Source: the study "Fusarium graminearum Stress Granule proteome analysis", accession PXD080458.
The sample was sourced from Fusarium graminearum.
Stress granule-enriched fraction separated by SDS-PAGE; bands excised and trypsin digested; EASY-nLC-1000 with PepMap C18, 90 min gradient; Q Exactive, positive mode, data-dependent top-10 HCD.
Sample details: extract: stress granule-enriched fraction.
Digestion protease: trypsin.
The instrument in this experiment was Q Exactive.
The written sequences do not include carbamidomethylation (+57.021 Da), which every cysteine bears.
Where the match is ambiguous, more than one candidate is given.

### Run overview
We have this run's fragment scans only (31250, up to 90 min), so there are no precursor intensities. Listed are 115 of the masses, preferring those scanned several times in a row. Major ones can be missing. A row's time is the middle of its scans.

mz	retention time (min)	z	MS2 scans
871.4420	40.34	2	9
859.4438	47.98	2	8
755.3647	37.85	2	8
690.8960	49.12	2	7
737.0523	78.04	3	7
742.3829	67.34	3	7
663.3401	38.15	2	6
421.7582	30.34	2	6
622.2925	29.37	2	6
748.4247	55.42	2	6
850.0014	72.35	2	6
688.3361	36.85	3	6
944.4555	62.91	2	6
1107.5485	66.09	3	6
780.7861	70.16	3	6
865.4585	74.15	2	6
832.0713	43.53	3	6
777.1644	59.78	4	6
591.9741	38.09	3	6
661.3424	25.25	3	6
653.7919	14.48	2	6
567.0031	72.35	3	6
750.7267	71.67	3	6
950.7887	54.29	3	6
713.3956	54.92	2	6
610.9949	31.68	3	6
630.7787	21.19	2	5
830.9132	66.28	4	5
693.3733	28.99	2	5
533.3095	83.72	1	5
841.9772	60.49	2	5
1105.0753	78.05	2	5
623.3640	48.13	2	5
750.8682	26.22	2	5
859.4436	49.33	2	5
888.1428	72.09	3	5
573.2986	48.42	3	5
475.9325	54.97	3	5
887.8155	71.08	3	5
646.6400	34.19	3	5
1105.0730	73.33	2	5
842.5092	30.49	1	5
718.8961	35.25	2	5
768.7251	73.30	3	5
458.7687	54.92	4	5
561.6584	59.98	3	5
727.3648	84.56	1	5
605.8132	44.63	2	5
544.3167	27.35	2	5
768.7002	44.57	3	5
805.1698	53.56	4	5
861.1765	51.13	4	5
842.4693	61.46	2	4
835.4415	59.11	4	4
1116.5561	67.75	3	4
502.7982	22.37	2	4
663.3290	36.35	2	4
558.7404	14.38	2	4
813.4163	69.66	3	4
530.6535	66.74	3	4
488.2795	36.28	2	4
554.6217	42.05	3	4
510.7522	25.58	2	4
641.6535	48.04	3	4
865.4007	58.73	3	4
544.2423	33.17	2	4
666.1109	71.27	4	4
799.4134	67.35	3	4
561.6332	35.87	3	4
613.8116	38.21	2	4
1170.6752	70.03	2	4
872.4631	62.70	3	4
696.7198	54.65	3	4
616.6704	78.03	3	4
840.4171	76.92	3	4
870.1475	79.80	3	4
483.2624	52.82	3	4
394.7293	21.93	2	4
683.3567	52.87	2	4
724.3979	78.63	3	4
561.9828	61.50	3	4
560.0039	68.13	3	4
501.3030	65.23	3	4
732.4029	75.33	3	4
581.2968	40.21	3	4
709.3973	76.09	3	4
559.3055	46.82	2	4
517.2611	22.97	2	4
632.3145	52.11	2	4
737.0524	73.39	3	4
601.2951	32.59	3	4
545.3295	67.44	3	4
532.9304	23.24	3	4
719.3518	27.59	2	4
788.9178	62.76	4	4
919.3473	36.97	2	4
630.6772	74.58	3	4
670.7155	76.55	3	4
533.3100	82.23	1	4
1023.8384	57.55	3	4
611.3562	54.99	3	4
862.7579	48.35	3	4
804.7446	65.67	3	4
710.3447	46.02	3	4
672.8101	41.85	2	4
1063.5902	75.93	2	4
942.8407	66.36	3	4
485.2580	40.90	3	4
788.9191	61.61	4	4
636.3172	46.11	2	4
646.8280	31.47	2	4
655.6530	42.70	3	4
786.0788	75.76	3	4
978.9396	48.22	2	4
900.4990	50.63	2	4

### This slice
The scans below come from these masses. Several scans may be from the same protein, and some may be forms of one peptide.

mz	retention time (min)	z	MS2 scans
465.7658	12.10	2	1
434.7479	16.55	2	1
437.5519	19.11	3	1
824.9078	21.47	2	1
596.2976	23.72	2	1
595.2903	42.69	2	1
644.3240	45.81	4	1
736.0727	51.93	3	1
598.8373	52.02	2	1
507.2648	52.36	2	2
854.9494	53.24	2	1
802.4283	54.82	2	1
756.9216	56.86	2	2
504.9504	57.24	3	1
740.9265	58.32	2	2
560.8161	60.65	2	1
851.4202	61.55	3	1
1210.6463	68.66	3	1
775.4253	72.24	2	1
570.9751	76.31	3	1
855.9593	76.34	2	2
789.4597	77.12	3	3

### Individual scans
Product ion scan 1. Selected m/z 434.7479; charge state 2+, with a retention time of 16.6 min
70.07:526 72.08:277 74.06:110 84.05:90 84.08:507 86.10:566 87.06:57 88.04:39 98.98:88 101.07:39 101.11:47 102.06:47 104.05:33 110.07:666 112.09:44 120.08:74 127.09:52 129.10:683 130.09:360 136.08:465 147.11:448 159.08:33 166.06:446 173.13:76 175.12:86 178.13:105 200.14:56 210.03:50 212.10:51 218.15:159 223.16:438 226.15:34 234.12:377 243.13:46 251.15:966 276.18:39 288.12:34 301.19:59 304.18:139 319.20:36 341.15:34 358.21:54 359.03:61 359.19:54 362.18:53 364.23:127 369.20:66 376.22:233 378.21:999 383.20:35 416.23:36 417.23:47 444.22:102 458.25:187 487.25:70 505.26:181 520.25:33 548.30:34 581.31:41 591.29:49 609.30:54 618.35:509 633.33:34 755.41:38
Peptide matches:
- LHLEGTAK [almost certain, 99%]
Source protein: NADPH--cytochrome P450 reductase (cprA, A0A4U9EIA7, Gibberella zeae)
Annotation: T immonium (74.06), E-H2O immonium (84.05), K-NH3 immonium (84.08), L/I immonium (86.10), K immonium (101.11), E immonium (102.06), H immonium (110.07), y1-H2O (129.10), y1-NH3 (130.09), y1 (147.11), int(GT) (159.08), y2-H2O (200.14), y2 (218.15), a2 (223.16), int(LE) (243.13), b2 (251.15), int(EGT) (288.12), y3-H2O (301.19), y3 (319.20), y4-H2O (358.21), y4-NH3 (359.19), b3 (364.23), y7-H2O 2+ (369.20), y4 (376.22), y7 2+ (378.21), y5-H2O (487.25), y5 (505.26), y6 (618.35), b6-H2O (633.33), y7 (755.41)

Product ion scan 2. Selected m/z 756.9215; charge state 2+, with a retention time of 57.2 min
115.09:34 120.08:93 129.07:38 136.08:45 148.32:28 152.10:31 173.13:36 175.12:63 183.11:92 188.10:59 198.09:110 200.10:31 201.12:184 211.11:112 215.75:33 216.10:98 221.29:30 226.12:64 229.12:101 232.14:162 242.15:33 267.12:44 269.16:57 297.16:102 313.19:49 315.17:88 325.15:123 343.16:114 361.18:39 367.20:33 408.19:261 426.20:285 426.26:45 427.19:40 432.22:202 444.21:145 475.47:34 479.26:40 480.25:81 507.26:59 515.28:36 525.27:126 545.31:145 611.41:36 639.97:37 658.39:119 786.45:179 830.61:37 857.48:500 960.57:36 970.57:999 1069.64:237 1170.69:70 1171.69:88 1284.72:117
Peptide matches:
- EVNTVLAQIIAEGR [almost certain, 99%]
Source protein: NADPH--cytochrome P450 reductase (cprA, A0A4U9EIA7, Gibberella zeae)
Annotation: y1 (175.12), int(NT-CO) (188.10), int(NT-H2O) (198.09), int(AQ) (200.10), a2 (201.12), b2-H2O (211.11), int(NT) (216.10), b2 (229.12), y2 (232.14), int(QI) (242.15), int(LAQ) (313.19), a3 (315.17), b3-H2O (325.15), b3 (343.16), y3 (361.18), b4-H2O (426.20), y4 (432.22), b4 (444.21), b5-H2O (525.27), y5 (545.31), y6 (658.39), y7 (786.45), y8 (857.48), y9 (970.57), y10 (1069.64), y11 (1170.69), y11 M+1 (1171.69), y12 (1284.72)

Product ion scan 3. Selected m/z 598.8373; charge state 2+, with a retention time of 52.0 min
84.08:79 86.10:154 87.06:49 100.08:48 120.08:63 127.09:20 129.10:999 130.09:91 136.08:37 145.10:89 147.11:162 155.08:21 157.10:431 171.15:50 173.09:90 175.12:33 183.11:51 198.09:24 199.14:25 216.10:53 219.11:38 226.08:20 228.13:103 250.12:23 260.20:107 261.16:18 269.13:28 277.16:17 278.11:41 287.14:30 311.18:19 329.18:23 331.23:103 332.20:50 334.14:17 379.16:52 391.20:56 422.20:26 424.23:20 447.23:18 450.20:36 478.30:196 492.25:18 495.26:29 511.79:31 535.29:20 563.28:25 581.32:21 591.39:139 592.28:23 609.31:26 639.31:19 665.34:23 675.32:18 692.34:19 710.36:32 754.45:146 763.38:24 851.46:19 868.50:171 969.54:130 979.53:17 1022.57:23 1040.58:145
Peptide matches:
- GVATNYLFALK [almost certain, 99%]
Source protein: NADPH--cytochrome P450 reductase (cprA, A0A4U9EIA7, Gibberella zeae)
Annotation: K-NH3 immonium (84.08), L/I immonium (86.10), N immonium (87.06), F immonium (120.08), a2 (129.10), y1-NH3 (130.09), Y immonium (136.08), int(AT-CO) (145.10), y1 (147.11), int(AT-H2O) (155.08), b2 (157.10), int(AT) (173.09), int(TN-H2O) (198.09), int(TN) (216.10), int(FA) (219.11), b3 (228.13), int(NY-CO) (250.12), y2 (260.20), int(LF) (261.16), int(ATN-H2O) (269.13), int(YL) (277.16), int(NY) (278.11), int(ATN) (287.14), b4-H2O (311.18), b4 (329.18), y3 (331.23), int(LFA) (332.20), int(TNY) (379.16), int(NYL) (391.20), int(YLF) (424.23), int(ATNY) (450.20), y4 (478.30), int(TNYL) (492.25), int(YLFA) (495.26), y9-H2O 2+ (511.79), y5 (591.39), y6 (754.45), y7-NH3 (851.46), y7 (868.50), y8 (969.54), y9-H2O (1022.57), y9 (1040.58)

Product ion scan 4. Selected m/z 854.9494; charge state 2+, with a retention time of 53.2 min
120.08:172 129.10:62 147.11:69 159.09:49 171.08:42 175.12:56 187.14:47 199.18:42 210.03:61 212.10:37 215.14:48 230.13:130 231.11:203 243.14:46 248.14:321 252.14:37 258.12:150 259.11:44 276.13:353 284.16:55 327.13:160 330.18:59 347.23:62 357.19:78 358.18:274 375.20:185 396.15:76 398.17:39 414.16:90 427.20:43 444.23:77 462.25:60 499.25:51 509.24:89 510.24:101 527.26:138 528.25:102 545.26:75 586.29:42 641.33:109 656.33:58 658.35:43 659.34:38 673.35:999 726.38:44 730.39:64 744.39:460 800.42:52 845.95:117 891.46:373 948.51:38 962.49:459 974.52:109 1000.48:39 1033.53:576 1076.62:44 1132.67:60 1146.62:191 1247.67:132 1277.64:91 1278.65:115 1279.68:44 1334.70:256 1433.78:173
Peptide matches:
- QFVSTLAAFAPNDSIK [almost certain, 99%]
Source protein: NADPH--cytochrome P450 reductase (cprA, A0A4U9EIA7, Gibberella zeae)
Annotation: F immonium (120.08), y1-H2O (129.10), y1 (147.11), int(TL-CO) (187.14), int(PN) (212.10), int(TL) (215.14), a2 (248.14), b2-H2O (258.12), b2-NH3 (259.11), b2 (276.13), int(PND) (327.13), y3 (347.23), b3-H2O (357.19), b3-NH3 (358.18), b3 (375.20), int(APND) (398.17), int(PNDS) (414.16), b4-H2O (444.23), y4 (462.25), y6-NH3 (656.33), b6-H2O (658.35), b6-NH3 (659.34), y6 (673.35), y7-H2O (726.38), b7-NH3 (730.39), y7 (744.39), b8-H2O (800.42), precursor-H2O 2+ (845.95), y8 (891.46), y9 (962.49), y10 (1033.53), y11 (1146.62), y13 (1334.70), y14 (1433.78)

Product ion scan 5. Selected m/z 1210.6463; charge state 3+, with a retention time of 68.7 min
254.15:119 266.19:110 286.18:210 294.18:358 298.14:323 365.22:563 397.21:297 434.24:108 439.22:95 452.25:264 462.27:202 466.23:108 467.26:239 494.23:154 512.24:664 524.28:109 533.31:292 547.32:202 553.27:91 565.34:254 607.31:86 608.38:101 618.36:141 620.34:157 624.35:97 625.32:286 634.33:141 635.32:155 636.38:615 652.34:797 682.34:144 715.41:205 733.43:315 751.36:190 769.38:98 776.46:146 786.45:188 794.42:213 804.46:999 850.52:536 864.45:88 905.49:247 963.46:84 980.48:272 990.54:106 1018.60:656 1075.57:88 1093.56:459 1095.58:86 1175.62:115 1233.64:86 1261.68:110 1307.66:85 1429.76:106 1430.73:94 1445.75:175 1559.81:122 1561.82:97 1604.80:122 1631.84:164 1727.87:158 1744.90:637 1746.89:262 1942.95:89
Peptide matches: no peptide assigned

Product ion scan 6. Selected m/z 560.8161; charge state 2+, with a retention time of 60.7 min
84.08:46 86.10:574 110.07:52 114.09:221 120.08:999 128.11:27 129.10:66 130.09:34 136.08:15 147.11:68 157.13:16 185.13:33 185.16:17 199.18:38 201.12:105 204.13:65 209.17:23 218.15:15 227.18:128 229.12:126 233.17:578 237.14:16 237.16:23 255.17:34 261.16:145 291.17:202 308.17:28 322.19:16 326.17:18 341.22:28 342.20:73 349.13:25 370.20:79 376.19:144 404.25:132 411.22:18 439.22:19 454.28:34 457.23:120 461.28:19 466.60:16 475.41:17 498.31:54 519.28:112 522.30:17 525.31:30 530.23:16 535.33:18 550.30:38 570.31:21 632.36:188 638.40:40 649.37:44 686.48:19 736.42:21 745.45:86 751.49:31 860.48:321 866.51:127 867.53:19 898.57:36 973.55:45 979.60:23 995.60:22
Peptide matches:
- FLDILDLSGK [almost certain, 99%]
Source protein: NADPH--cytochrome P450 reductase (cprA, A0A4U9EIA7, Gibberella zeae)
Annotation: K-NH3 immonium (84.08), L/I immonium (86.10), F immonium (120.08), y1-H2O (129.10), y1-NH3 (130.09), y1 (147.11), int(IL-CO) (199.18), int(LS) (201.12), y2 (204.13), int(IL) (227.18), int(LD) (229.12), a2 (233.17), b2 (261.16), y3 (291.17), y6-NH3 2+ (308.17), int(LDI) (342.20), b3 (376.19), y4 (404.25), int(DILD) (457.23), y5 (519.28), y6 (632.36), y7 (745.45), y8 (860.48), y9 (973.55)

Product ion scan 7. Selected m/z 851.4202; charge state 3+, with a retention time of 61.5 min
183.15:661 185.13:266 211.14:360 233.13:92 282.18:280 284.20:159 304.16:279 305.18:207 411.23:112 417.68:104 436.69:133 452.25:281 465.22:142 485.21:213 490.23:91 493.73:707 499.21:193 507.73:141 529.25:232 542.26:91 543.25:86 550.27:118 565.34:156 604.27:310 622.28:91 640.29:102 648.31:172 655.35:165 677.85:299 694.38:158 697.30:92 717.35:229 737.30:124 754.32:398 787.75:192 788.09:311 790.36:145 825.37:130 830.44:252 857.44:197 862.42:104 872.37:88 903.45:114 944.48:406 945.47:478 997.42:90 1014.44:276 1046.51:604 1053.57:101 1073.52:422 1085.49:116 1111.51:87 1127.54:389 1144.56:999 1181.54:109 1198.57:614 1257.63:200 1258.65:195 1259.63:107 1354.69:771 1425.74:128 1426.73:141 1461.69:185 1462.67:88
Peptide matches:
- GPFNSHNPYIAPIAESYELFSAK [almost certain, 99%]
Source protein: NADPH--cytochrome P450 reductase (cprA, A0A4U9EIA7, Gibberella zeae)
Annotation: int(PI-CO) (183.15), int(IA) (185.13), int(PI) (211.14), int(IAP) (282.18), y3 (305.18), int(PIAE) (411.23), b8-NH3 2+ (417.68), y4 (452.25), b5-H2O (485.21), b9-NH3 2+ (499.21), b9 2+ (507.73), y5 (565.34), b6-H2O (622.28), b6 (640.29), b12 2+ (648.31), y12 2+ (677.85), y6 (694.38), int(PFNSHN) (697.30), b7-NH3 (737.30), b7 (754.32), y7 (857.44), y8 (944.48), b9-NH3 (997.42), b9 (1014.44), y9 (1073.52), b10 (1127.54), y10 (1144.56), b11-NH3 (1181.54), b11 (1198.57), y11 (1257.63), y12 (1354.69), y13 (1425.74)

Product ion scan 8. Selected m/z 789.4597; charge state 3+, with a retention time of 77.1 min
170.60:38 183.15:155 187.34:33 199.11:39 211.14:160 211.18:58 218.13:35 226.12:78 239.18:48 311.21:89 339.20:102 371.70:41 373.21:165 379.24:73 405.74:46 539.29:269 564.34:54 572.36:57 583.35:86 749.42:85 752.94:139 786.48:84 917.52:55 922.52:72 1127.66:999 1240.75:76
Peptide matches: not identified
Some peaks fit a peptide that may have been co-isolated: GAPIIPLMLTAIAAAR, charge 2, m/z 789.97; its peaks: b3 (226.12), b4 (339.20), y8 (786.48), y9 (917.52), y11 (1127.66), y12 (1240.75)

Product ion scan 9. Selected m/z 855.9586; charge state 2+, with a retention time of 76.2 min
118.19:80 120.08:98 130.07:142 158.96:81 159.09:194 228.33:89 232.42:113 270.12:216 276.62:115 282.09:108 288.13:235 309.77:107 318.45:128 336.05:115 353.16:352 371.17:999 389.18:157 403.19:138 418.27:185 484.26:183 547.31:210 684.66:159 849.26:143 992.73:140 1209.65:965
Peptide matches:
- WTTIPFSAFIEGLTK [highly likely, 90%]
Source protein: NADPH--cytochrome P450 reductase (cprA, A0A4U9EIA7, Gibberella zeae)
Annotation: F immonium (120.08), W immonium (159.09), b2-H2O (270.12), b2 (288.13), b3-H2O (371.17), b3 (389.18), int(PFSA) (403.19), y4 (418.27), b4-H2O (484.26), y5 (547.31), y11 (1209.65)

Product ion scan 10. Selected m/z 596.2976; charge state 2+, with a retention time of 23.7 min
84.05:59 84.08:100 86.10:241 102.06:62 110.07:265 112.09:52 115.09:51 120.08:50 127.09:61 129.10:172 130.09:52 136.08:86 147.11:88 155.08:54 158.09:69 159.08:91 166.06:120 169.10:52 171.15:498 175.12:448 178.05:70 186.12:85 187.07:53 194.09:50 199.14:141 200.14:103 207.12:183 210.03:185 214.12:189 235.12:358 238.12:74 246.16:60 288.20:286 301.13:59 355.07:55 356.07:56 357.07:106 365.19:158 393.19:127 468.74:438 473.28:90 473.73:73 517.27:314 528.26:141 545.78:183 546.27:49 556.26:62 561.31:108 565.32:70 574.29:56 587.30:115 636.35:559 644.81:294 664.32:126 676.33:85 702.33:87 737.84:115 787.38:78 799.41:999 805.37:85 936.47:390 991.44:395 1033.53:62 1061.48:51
Peptide matches:
- TGPHYYNIAR [almost certain, 99%]
Source protein: NADPH--cytochrome P450 reductase (cprA, A0A4U9EIA7, Gibberella zeae)
Annotation: L/I immonium (86.10), H immonium (110.07), R-NH3 immonium (112.09), int(GP-CO) (127.09), Y immonium (136.08), int(GP) (155.08), y1-NH3 (158.09), b2 (159.08), y1 (175.12), int(PH-CO) (207.12), int(PH) (235.12), b3-H2O (238.12), y2 (246.16), int(HY) (301.13), a4 (365.19), b4 (393.19), y7 2+ (468.74), y4 (473.28), b8 2+ (473.73), y8 2+ (517.27), a5 (528.26), y9 2+ (545.78), b5 (556.26), precursor-H2O 2+ (587.30), y5 (636.35), y6 (799.41), y7 (936.47), y8 (1033.53)

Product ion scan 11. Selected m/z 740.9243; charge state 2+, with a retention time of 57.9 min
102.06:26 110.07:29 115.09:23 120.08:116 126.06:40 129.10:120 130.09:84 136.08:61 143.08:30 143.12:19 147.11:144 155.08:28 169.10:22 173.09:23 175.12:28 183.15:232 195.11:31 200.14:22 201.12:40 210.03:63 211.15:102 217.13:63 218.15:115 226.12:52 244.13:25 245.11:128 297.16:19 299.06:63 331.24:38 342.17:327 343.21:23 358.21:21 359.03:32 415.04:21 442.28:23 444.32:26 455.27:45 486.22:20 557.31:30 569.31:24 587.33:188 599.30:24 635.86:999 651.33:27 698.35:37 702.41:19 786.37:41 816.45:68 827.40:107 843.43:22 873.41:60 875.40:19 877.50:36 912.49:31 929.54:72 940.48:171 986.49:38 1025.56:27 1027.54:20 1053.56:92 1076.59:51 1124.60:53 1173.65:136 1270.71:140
Peptide matches: none found

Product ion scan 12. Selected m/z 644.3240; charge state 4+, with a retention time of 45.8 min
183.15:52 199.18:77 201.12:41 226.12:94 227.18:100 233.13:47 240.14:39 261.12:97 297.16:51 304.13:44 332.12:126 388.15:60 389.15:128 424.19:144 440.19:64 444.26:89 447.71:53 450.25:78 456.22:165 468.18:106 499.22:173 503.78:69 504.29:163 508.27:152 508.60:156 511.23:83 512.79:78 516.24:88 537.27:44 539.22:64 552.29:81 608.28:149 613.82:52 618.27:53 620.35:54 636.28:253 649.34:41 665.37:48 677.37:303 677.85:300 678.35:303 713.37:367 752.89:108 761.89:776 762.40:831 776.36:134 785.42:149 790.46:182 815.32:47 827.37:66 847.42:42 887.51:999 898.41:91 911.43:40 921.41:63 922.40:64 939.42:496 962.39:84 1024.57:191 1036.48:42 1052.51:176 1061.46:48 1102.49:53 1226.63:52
Peptide matches: unknown

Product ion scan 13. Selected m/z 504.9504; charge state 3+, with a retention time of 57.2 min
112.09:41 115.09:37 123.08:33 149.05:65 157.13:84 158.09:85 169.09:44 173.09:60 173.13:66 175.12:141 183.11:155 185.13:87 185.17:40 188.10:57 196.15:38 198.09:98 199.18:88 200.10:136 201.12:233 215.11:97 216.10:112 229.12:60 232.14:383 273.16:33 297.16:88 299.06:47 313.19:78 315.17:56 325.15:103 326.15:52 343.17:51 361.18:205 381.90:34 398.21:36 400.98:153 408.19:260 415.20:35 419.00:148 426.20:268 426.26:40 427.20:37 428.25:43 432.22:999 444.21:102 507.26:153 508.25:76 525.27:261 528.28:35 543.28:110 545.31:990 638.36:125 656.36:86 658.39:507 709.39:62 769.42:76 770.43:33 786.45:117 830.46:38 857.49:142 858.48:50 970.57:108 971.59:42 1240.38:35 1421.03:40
The same neutral mass as scan 2, in a different charge state and at about the same time. Shared peaks include that scan's y2, y3, y4, y5, y6, y7, y8 and y9.
Peptide matches:
- EVNTVLAQIIAEGR [almost certain, 99%]
Source protein: NADPH--cytochrome P450 reductase (cprA, A0A4U9EIA7, Gibberella zeae)
Annotation: R-NH3 immonium (112.09), int(LA-CO) (157.13), y1-NH3 (158.09), y1 (175.12), int(LA) (185.13), int(NT-CO) (188.10), int(NT-H2O) (198.09), int(AQ) (200.10), a2 (201.12), y2-NH3 (215.11), int(NT) (216.10), b2 (229.12), y2 (232.14), y5 2+ (273.16), int(LAQ) (313.19), a3 (315.17), b3-H2O (325.15), b3 (343.17), y3 (361.18), y4-NH3 (415.20), b4-H2O (426.20), int(NTVL) (428.25), y4 (432.22), b4 (444.21), b5-H2O (525.27), y5-NH3 (528.28), b5 (543.28), y5 (545.31), b6-H2O (638.36), b6 (656.36), y6 (658.39), b7-H2O (709.39), y7-NH3 (769.42), y7 (786.45), y8 (857.49), y9 (970.57)

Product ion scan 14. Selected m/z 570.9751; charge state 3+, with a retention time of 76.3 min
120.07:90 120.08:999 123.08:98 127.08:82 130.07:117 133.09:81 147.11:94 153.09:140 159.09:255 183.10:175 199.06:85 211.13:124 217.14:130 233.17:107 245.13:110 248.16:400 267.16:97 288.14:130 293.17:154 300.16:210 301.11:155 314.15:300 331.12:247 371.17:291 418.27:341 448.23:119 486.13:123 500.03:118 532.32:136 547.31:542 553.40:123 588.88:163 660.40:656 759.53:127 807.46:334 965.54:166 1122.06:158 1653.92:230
Same neutral mass as scan 9, in a different charge state and at about the same time. The peaks in common include that scan's b2, y4 and y5.
Peptide matches:
- WTTIPFSAFIEGLTK [almost certain, 99%]
Source protein: NADPH--cytochrome P450 reductase (cprA, A0A4U9EIA7, Gibberella zeae)
Annotation: F immonium (120.08), y1 (147.11), W immonium (159.09), int(PF-CO) (217.14), int(PF) (245.13), y2 (248.16), b2 (288.14), int(IEG) (300.16), b3-H2O (371.17), y4 (418.27), y5 (547.31), y6 (660.40), y7 (807.46), y9 (965.54)

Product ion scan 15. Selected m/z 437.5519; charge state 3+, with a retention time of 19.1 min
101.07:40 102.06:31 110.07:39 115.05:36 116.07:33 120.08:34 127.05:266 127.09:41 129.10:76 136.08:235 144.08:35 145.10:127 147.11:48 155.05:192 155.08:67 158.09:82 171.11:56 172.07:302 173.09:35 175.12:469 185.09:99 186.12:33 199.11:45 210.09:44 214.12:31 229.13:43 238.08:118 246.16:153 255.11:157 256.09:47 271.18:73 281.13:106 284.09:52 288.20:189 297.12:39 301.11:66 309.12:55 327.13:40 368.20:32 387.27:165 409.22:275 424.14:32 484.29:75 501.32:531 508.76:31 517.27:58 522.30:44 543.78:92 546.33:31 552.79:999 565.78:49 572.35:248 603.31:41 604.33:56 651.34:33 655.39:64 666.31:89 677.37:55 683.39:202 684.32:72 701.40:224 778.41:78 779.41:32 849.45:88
Peptide matches:
- NGGATWAMIYAR [about even, 60%]
- none of these [about even, 40%]
Source protein: Myb-like domain-containing protein (MDCFG202_LOCUS17491, A0A9N8NB81, Gibberella zeae), if the peptide is right
Annotation: Y immonium (136.08), a2 (144.08), b2-NH3 (155.05), y1-NH3 (158.09), b2 (172.07), y1 (175.12), y2-NH3 (229.13), y2 (246.16), y3 (409.22), y4 (522.30)

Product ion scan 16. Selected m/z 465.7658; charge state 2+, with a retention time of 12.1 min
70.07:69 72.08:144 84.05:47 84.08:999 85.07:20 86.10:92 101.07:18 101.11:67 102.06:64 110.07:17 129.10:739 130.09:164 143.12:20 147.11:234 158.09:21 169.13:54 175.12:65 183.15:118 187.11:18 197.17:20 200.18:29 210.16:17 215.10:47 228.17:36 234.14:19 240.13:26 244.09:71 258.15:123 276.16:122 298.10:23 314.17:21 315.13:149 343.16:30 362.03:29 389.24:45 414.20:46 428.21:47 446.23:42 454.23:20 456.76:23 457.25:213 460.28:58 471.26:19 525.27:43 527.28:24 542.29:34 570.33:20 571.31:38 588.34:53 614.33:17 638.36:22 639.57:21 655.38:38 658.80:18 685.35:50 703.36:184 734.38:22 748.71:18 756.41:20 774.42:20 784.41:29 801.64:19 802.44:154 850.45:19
Peptide matches:
- KVDQALEK [almost certain, 99%]
Source protein: NADPH--cytochrome P450 reductase (cprA, A0A4U9EIA7, Gibberella zeae)
Annotation: V immonium (72.08), E-H2O immonium (84.05), K-NH3 immonium (84.08), L/I immonium (86.10), Q immonium (101.07), a1 (101.11), E immonium (102.06), y1-H2O (129.10), y1-NH3 (130.09), y1 (147.11), int(VD-CO) (187.11), a2 (200.18), b2-H2O (210.16), int(VD) (215.10), b2 (228.17), int(DQ) (244.09), y2-H2O (258.15), y2 (276.16), int(ALE) (314.17), int(DQA) (315.13), int(VDQ) (343.16), y3 (389.24), int(VDQA) (414.20), int(DQAL) (428.21), b4-NH3 (454.23), precursor-H2O 2+ (456.76), precursor-NH3 2+ (457.25), y4 (460.28), b4 (471.26), b5-NH3 (525.27), b5 (542.29), y5-H2O (570.33), y5-NH3 (571.31), y5 (588.34), b6-NH3 (638.36), b6 (655.38), y6-H2O (685.35), y6 (703.36), y7 (802.44)

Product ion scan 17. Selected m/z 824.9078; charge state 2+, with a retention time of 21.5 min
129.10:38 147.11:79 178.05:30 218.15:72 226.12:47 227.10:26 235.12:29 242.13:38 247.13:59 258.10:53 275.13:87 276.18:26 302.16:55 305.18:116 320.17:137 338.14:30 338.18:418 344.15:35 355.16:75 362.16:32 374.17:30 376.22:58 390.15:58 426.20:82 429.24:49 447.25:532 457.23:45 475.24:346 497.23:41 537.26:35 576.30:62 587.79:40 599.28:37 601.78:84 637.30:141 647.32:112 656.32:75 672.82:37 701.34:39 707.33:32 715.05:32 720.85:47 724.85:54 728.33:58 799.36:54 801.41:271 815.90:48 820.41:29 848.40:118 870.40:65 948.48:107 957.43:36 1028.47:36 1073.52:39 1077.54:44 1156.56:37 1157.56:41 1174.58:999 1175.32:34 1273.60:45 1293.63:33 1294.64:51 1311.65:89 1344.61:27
Peptide matches: unknown

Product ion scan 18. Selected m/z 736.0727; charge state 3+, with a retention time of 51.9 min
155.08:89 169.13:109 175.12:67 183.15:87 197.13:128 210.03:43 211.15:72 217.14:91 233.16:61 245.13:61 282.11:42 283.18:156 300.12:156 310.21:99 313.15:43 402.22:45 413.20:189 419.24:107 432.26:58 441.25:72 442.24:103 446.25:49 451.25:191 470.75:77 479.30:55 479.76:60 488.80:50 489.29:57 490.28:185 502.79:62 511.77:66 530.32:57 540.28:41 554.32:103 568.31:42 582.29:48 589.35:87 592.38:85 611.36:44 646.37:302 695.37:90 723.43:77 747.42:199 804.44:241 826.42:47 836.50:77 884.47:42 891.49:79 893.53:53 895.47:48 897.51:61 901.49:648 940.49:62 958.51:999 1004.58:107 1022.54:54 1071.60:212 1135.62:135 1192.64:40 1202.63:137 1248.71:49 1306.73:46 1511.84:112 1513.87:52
Peptide matches:
- LPSDPGKPVIMIGPGTGVAPFR [almost certain, 99%]
Source protein: NADPH--cytochrome P450 reductase (cprA, A0A4U9EIA7, Gibberella zeae)
Annotation: int(PG) (155.08), int(PV-CO) (169.13), y1 (175.12), a2 (183.15), int(PV) (197.13), b2 (211.15), int(IM-CO) (217.14), int(IM) (245.13), int(PSD-H2O) (282.11), int(PGK) (283.18), int(PSD) (300.12), int(PVI) (310.21), int(GPGT) (313.15), y3-NH3 (402.22), b4 (413.20), y3 (419.24), int(PVIM) (441.25), y9-H2O 2+ (442.24), b9 2+ (446.25), y9 2+ (451.25), y10-H2O 2+ (470.75), int(PGKPV) (479.30), y10 2+ (479.76), y4 (490.28), b10 2+ (502.79), b11 2+ (568.31), int(PSDPGK) (582.29), y5 (589.35), int(PGKPVI) (592.38), int(PVIMIG) (611.36), y6 (646.37), b7 (695.37), y7 (747.42), y8 (804.44), y9-NH3 (884.47), b9 (891.49), y18 2+ (897.51), y9 (901.49), y10 (958.51), b10 (1004.58), y11 (1071.60), b11 (1135.62), y12 (1202.63), b12 (1248.71), y15 (1511.84)

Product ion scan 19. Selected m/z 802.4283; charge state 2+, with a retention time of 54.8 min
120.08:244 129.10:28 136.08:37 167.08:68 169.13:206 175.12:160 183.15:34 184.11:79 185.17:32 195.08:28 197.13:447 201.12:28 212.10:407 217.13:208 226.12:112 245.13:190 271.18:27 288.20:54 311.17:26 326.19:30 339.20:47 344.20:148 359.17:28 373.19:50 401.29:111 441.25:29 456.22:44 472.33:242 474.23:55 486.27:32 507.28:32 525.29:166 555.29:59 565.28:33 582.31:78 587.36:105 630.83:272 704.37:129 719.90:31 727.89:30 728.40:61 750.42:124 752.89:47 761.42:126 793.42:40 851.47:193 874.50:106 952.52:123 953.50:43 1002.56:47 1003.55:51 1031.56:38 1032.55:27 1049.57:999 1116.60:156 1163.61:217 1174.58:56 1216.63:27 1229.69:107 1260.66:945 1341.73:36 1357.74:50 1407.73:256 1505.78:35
Peptide matches:
- VPFPNPTTYDAILR [almost certain, 99%]
Source protein: NADPH--cytochrome P450 reductase (cprA, A0A4U9EIA7, Gibberella zeae)
Annotation: F immonium (120.08), Y immonium (136.08), a2 (169.13), y1 (175.12), int(PN-CO) (184.11), b2 (197.13), int(PN) (212.10), y2-NH3 (271.18), y2 (288.20), b3-H2O (326.19), b3 (344.20), int(FPN) (359.17), y3 (401.29), b4 (441.25), int(PFPN) (456.22), y4 (472.33), y9 2+ (525.29), b5 (555.29), y10 2+ (582.31), y5 (587.36), y11 2+ (630.83), y12 2+ (704.37), y6 (750.42), y13 2+ (752.89), precursor-H2O 2+ (793.42), y7 (851.47), y8 (952.52), y9-H2O (1031.56), y9 (1049.57), y10 (1163.61), y11 (1260.66), y12 (1407.73)
Probably co-isolated: FPQLNQISTGDLLR, charge 2, m/z 801.44; its peaks: b2 (245.13), b3 (373.19), b4 (486.27), y7 (761.42), y8 (874.50), y9 (1002.56), y10 (1116.60), y11 (1229.69), y12 (1357.74)

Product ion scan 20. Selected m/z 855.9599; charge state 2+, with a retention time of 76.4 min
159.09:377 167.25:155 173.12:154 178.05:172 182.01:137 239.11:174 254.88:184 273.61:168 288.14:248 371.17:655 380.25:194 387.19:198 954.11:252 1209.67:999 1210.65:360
Peptide matches:
- WTTIPFSAFIEGLTK [about even, 60%]
- none of these [about even, 40%]
Source protein: NADPH--cytochrome P450 reductase (cprA, A0A4U9EIA7, Gibberella zeae), if the peptide is right
Annotation: W immonium (159.09), b2 (288.14), b3-H2O (371.17), y11 (1209.67)

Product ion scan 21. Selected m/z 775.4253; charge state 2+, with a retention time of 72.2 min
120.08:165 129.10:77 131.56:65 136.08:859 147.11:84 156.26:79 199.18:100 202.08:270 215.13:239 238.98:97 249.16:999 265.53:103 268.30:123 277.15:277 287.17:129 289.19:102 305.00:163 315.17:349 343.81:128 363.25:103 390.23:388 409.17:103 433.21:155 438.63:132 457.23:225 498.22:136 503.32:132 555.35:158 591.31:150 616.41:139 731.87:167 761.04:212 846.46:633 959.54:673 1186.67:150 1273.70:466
Peptide matches:
- YLSNLIDDLITAAK [almost certain, 99%]
Source protein: Small ribosomal subunit protein mS35 mitochondrial conserved domain-containing protein (FUG_LOCUS179060, A0A2H3GNS3, Gibberella zeae)
Annotation: y1-H2O (129.10), Y immonium (136.08), y1 (147.11), int(SN) (202.08), a2 (249.16), b2 (277.15), y3 (289.19), int(LSN) (315.17), y4 (390.23), int(LIDD) (457.23), y5 (503.32), b5 (591.31), y6 (616.41), y8 (846.46), y9 (959.54), y11 (1186.67), y12 (1273.70)

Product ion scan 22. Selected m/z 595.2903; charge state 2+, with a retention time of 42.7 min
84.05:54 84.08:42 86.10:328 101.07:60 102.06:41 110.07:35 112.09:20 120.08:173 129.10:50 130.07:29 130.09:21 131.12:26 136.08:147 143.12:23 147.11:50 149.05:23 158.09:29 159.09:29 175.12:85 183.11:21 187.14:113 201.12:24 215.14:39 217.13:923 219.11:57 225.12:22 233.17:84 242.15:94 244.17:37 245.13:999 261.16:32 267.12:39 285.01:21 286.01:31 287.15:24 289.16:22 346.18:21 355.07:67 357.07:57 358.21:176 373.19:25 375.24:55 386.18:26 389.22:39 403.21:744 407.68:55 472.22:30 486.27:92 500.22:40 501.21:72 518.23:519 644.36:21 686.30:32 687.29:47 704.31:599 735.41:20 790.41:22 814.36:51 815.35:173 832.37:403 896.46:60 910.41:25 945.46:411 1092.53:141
Peptide matches: no confident match

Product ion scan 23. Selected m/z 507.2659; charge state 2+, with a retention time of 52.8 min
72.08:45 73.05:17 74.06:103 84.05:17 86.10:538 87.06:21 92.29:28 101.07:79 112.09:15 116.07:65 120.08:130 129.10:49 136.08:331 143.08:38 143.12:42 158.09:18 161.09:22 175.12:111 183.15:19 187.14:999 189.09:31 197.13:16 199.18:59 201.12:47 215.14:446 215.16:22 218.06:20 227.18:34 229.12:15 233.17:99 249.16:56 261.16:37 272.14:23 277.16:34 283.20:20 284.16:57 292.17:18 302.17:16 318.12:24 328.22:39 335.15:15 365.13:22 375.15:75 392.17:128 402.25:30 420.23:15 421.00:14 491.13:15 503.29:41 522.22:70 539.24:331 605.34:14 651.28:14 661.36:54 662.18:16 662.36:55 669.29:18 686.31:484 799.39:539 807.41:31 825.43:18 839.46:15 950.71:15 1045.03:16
Peptide matches:
- TLLFFGCR [almost certain, 99%]
Source protein: NADPH--cytochrome P450 reductase (cprA, A0A4U9EIA7, Gibberella zeae)
Annotation: a1 (74.06), L/I immonium (86.10), R-NH3 immonium (112.09), F immonium (120.08), y1-NH3 (158.09), y1 (175.12), a2 (187.14), b2-H2O (197.13), int(LL-CO) (199.18), b2 (215.14), int(GC) (218.06), int(LL) (227.18), int(LF-CO) (233.17), int(LF) (261.16), y2-NH3 (318.12), b3 (328.22), y2 (335.15), int(FGC) (365.13), y3-NH3 (375.15), y3 (392.17), y4-NH3 (522.22), y4 (539.24), y5-NH3 (669.29), y5 (686.31), y6 (799.39)

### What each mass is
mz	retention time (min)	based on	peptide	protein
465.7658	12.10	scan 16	KVDQALEK	cprA
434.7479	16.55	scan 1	LHLEGTAK	cprA
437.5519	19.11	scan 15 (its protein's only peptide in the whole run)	NGGATWAMIYAR (uncertain)	Myb-like domain-containing protein (A0A9N8NB81), if the peptide is right (rests on one peptide)
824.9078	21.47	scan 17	unlabelled	-
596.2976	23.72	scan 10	TGPHYYNIAR	cprA
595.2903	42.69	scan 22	unlabelled	-
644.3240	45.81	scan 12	unlabelled	-
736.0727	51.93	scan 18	LPSDPGKPVIMIGPGTGVAPFR	cprA
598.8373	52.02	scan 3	GVATNYLFALK	cprA
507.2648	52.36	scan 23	TLLFFGCR	cprA
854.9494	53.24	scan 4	QFVSTLAAFAPNDSIK	cprA
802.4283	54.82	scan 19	VPFPNPTTYDAILR	cprA
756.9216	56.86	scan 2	EVNTVLAQIIAEGR	cprA
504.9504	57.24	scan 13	EVNTVLAQIIAEGR	cprA
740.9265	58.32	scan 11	unlabelled	-
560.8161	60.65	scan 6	FLDILDLSGK	cprA
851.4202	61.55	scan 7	GPFNSHNPYIAPIAESYELFSAK	cprA
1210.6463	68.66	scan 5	unlabelled	-
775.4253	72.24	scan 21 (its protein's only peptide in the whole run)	YLSNLIDDLITAAK	Small ribosomal subunit protein mS35 mitochondrial conserved domain-containing protein (A0A2H3GNS3) (rests on one peptide)
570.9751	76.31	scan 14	WTTIPFSAFIEGLTK	cprA
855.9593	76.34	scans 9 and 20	WTTIPFSAFIEGLTK	cprA
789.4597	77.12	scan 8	unlabelled	-

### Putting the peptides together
- Scans 1, 2, 3, 4, 6, 7, 9, 10, 13, 14, 16, 18, 19 and 23: 12 peptides of NADPH--cytochrome P450 reductase (cprA, A0A4U9EIA7, Gibberella zeae). These scans cover residues 179-186, 260-290, 328-337, 353-366, 378-393, 410-419, 430-444, 483-493, 534-555, 574-581 and 653-666 of its 696 residues. Scan 20 may belong here too.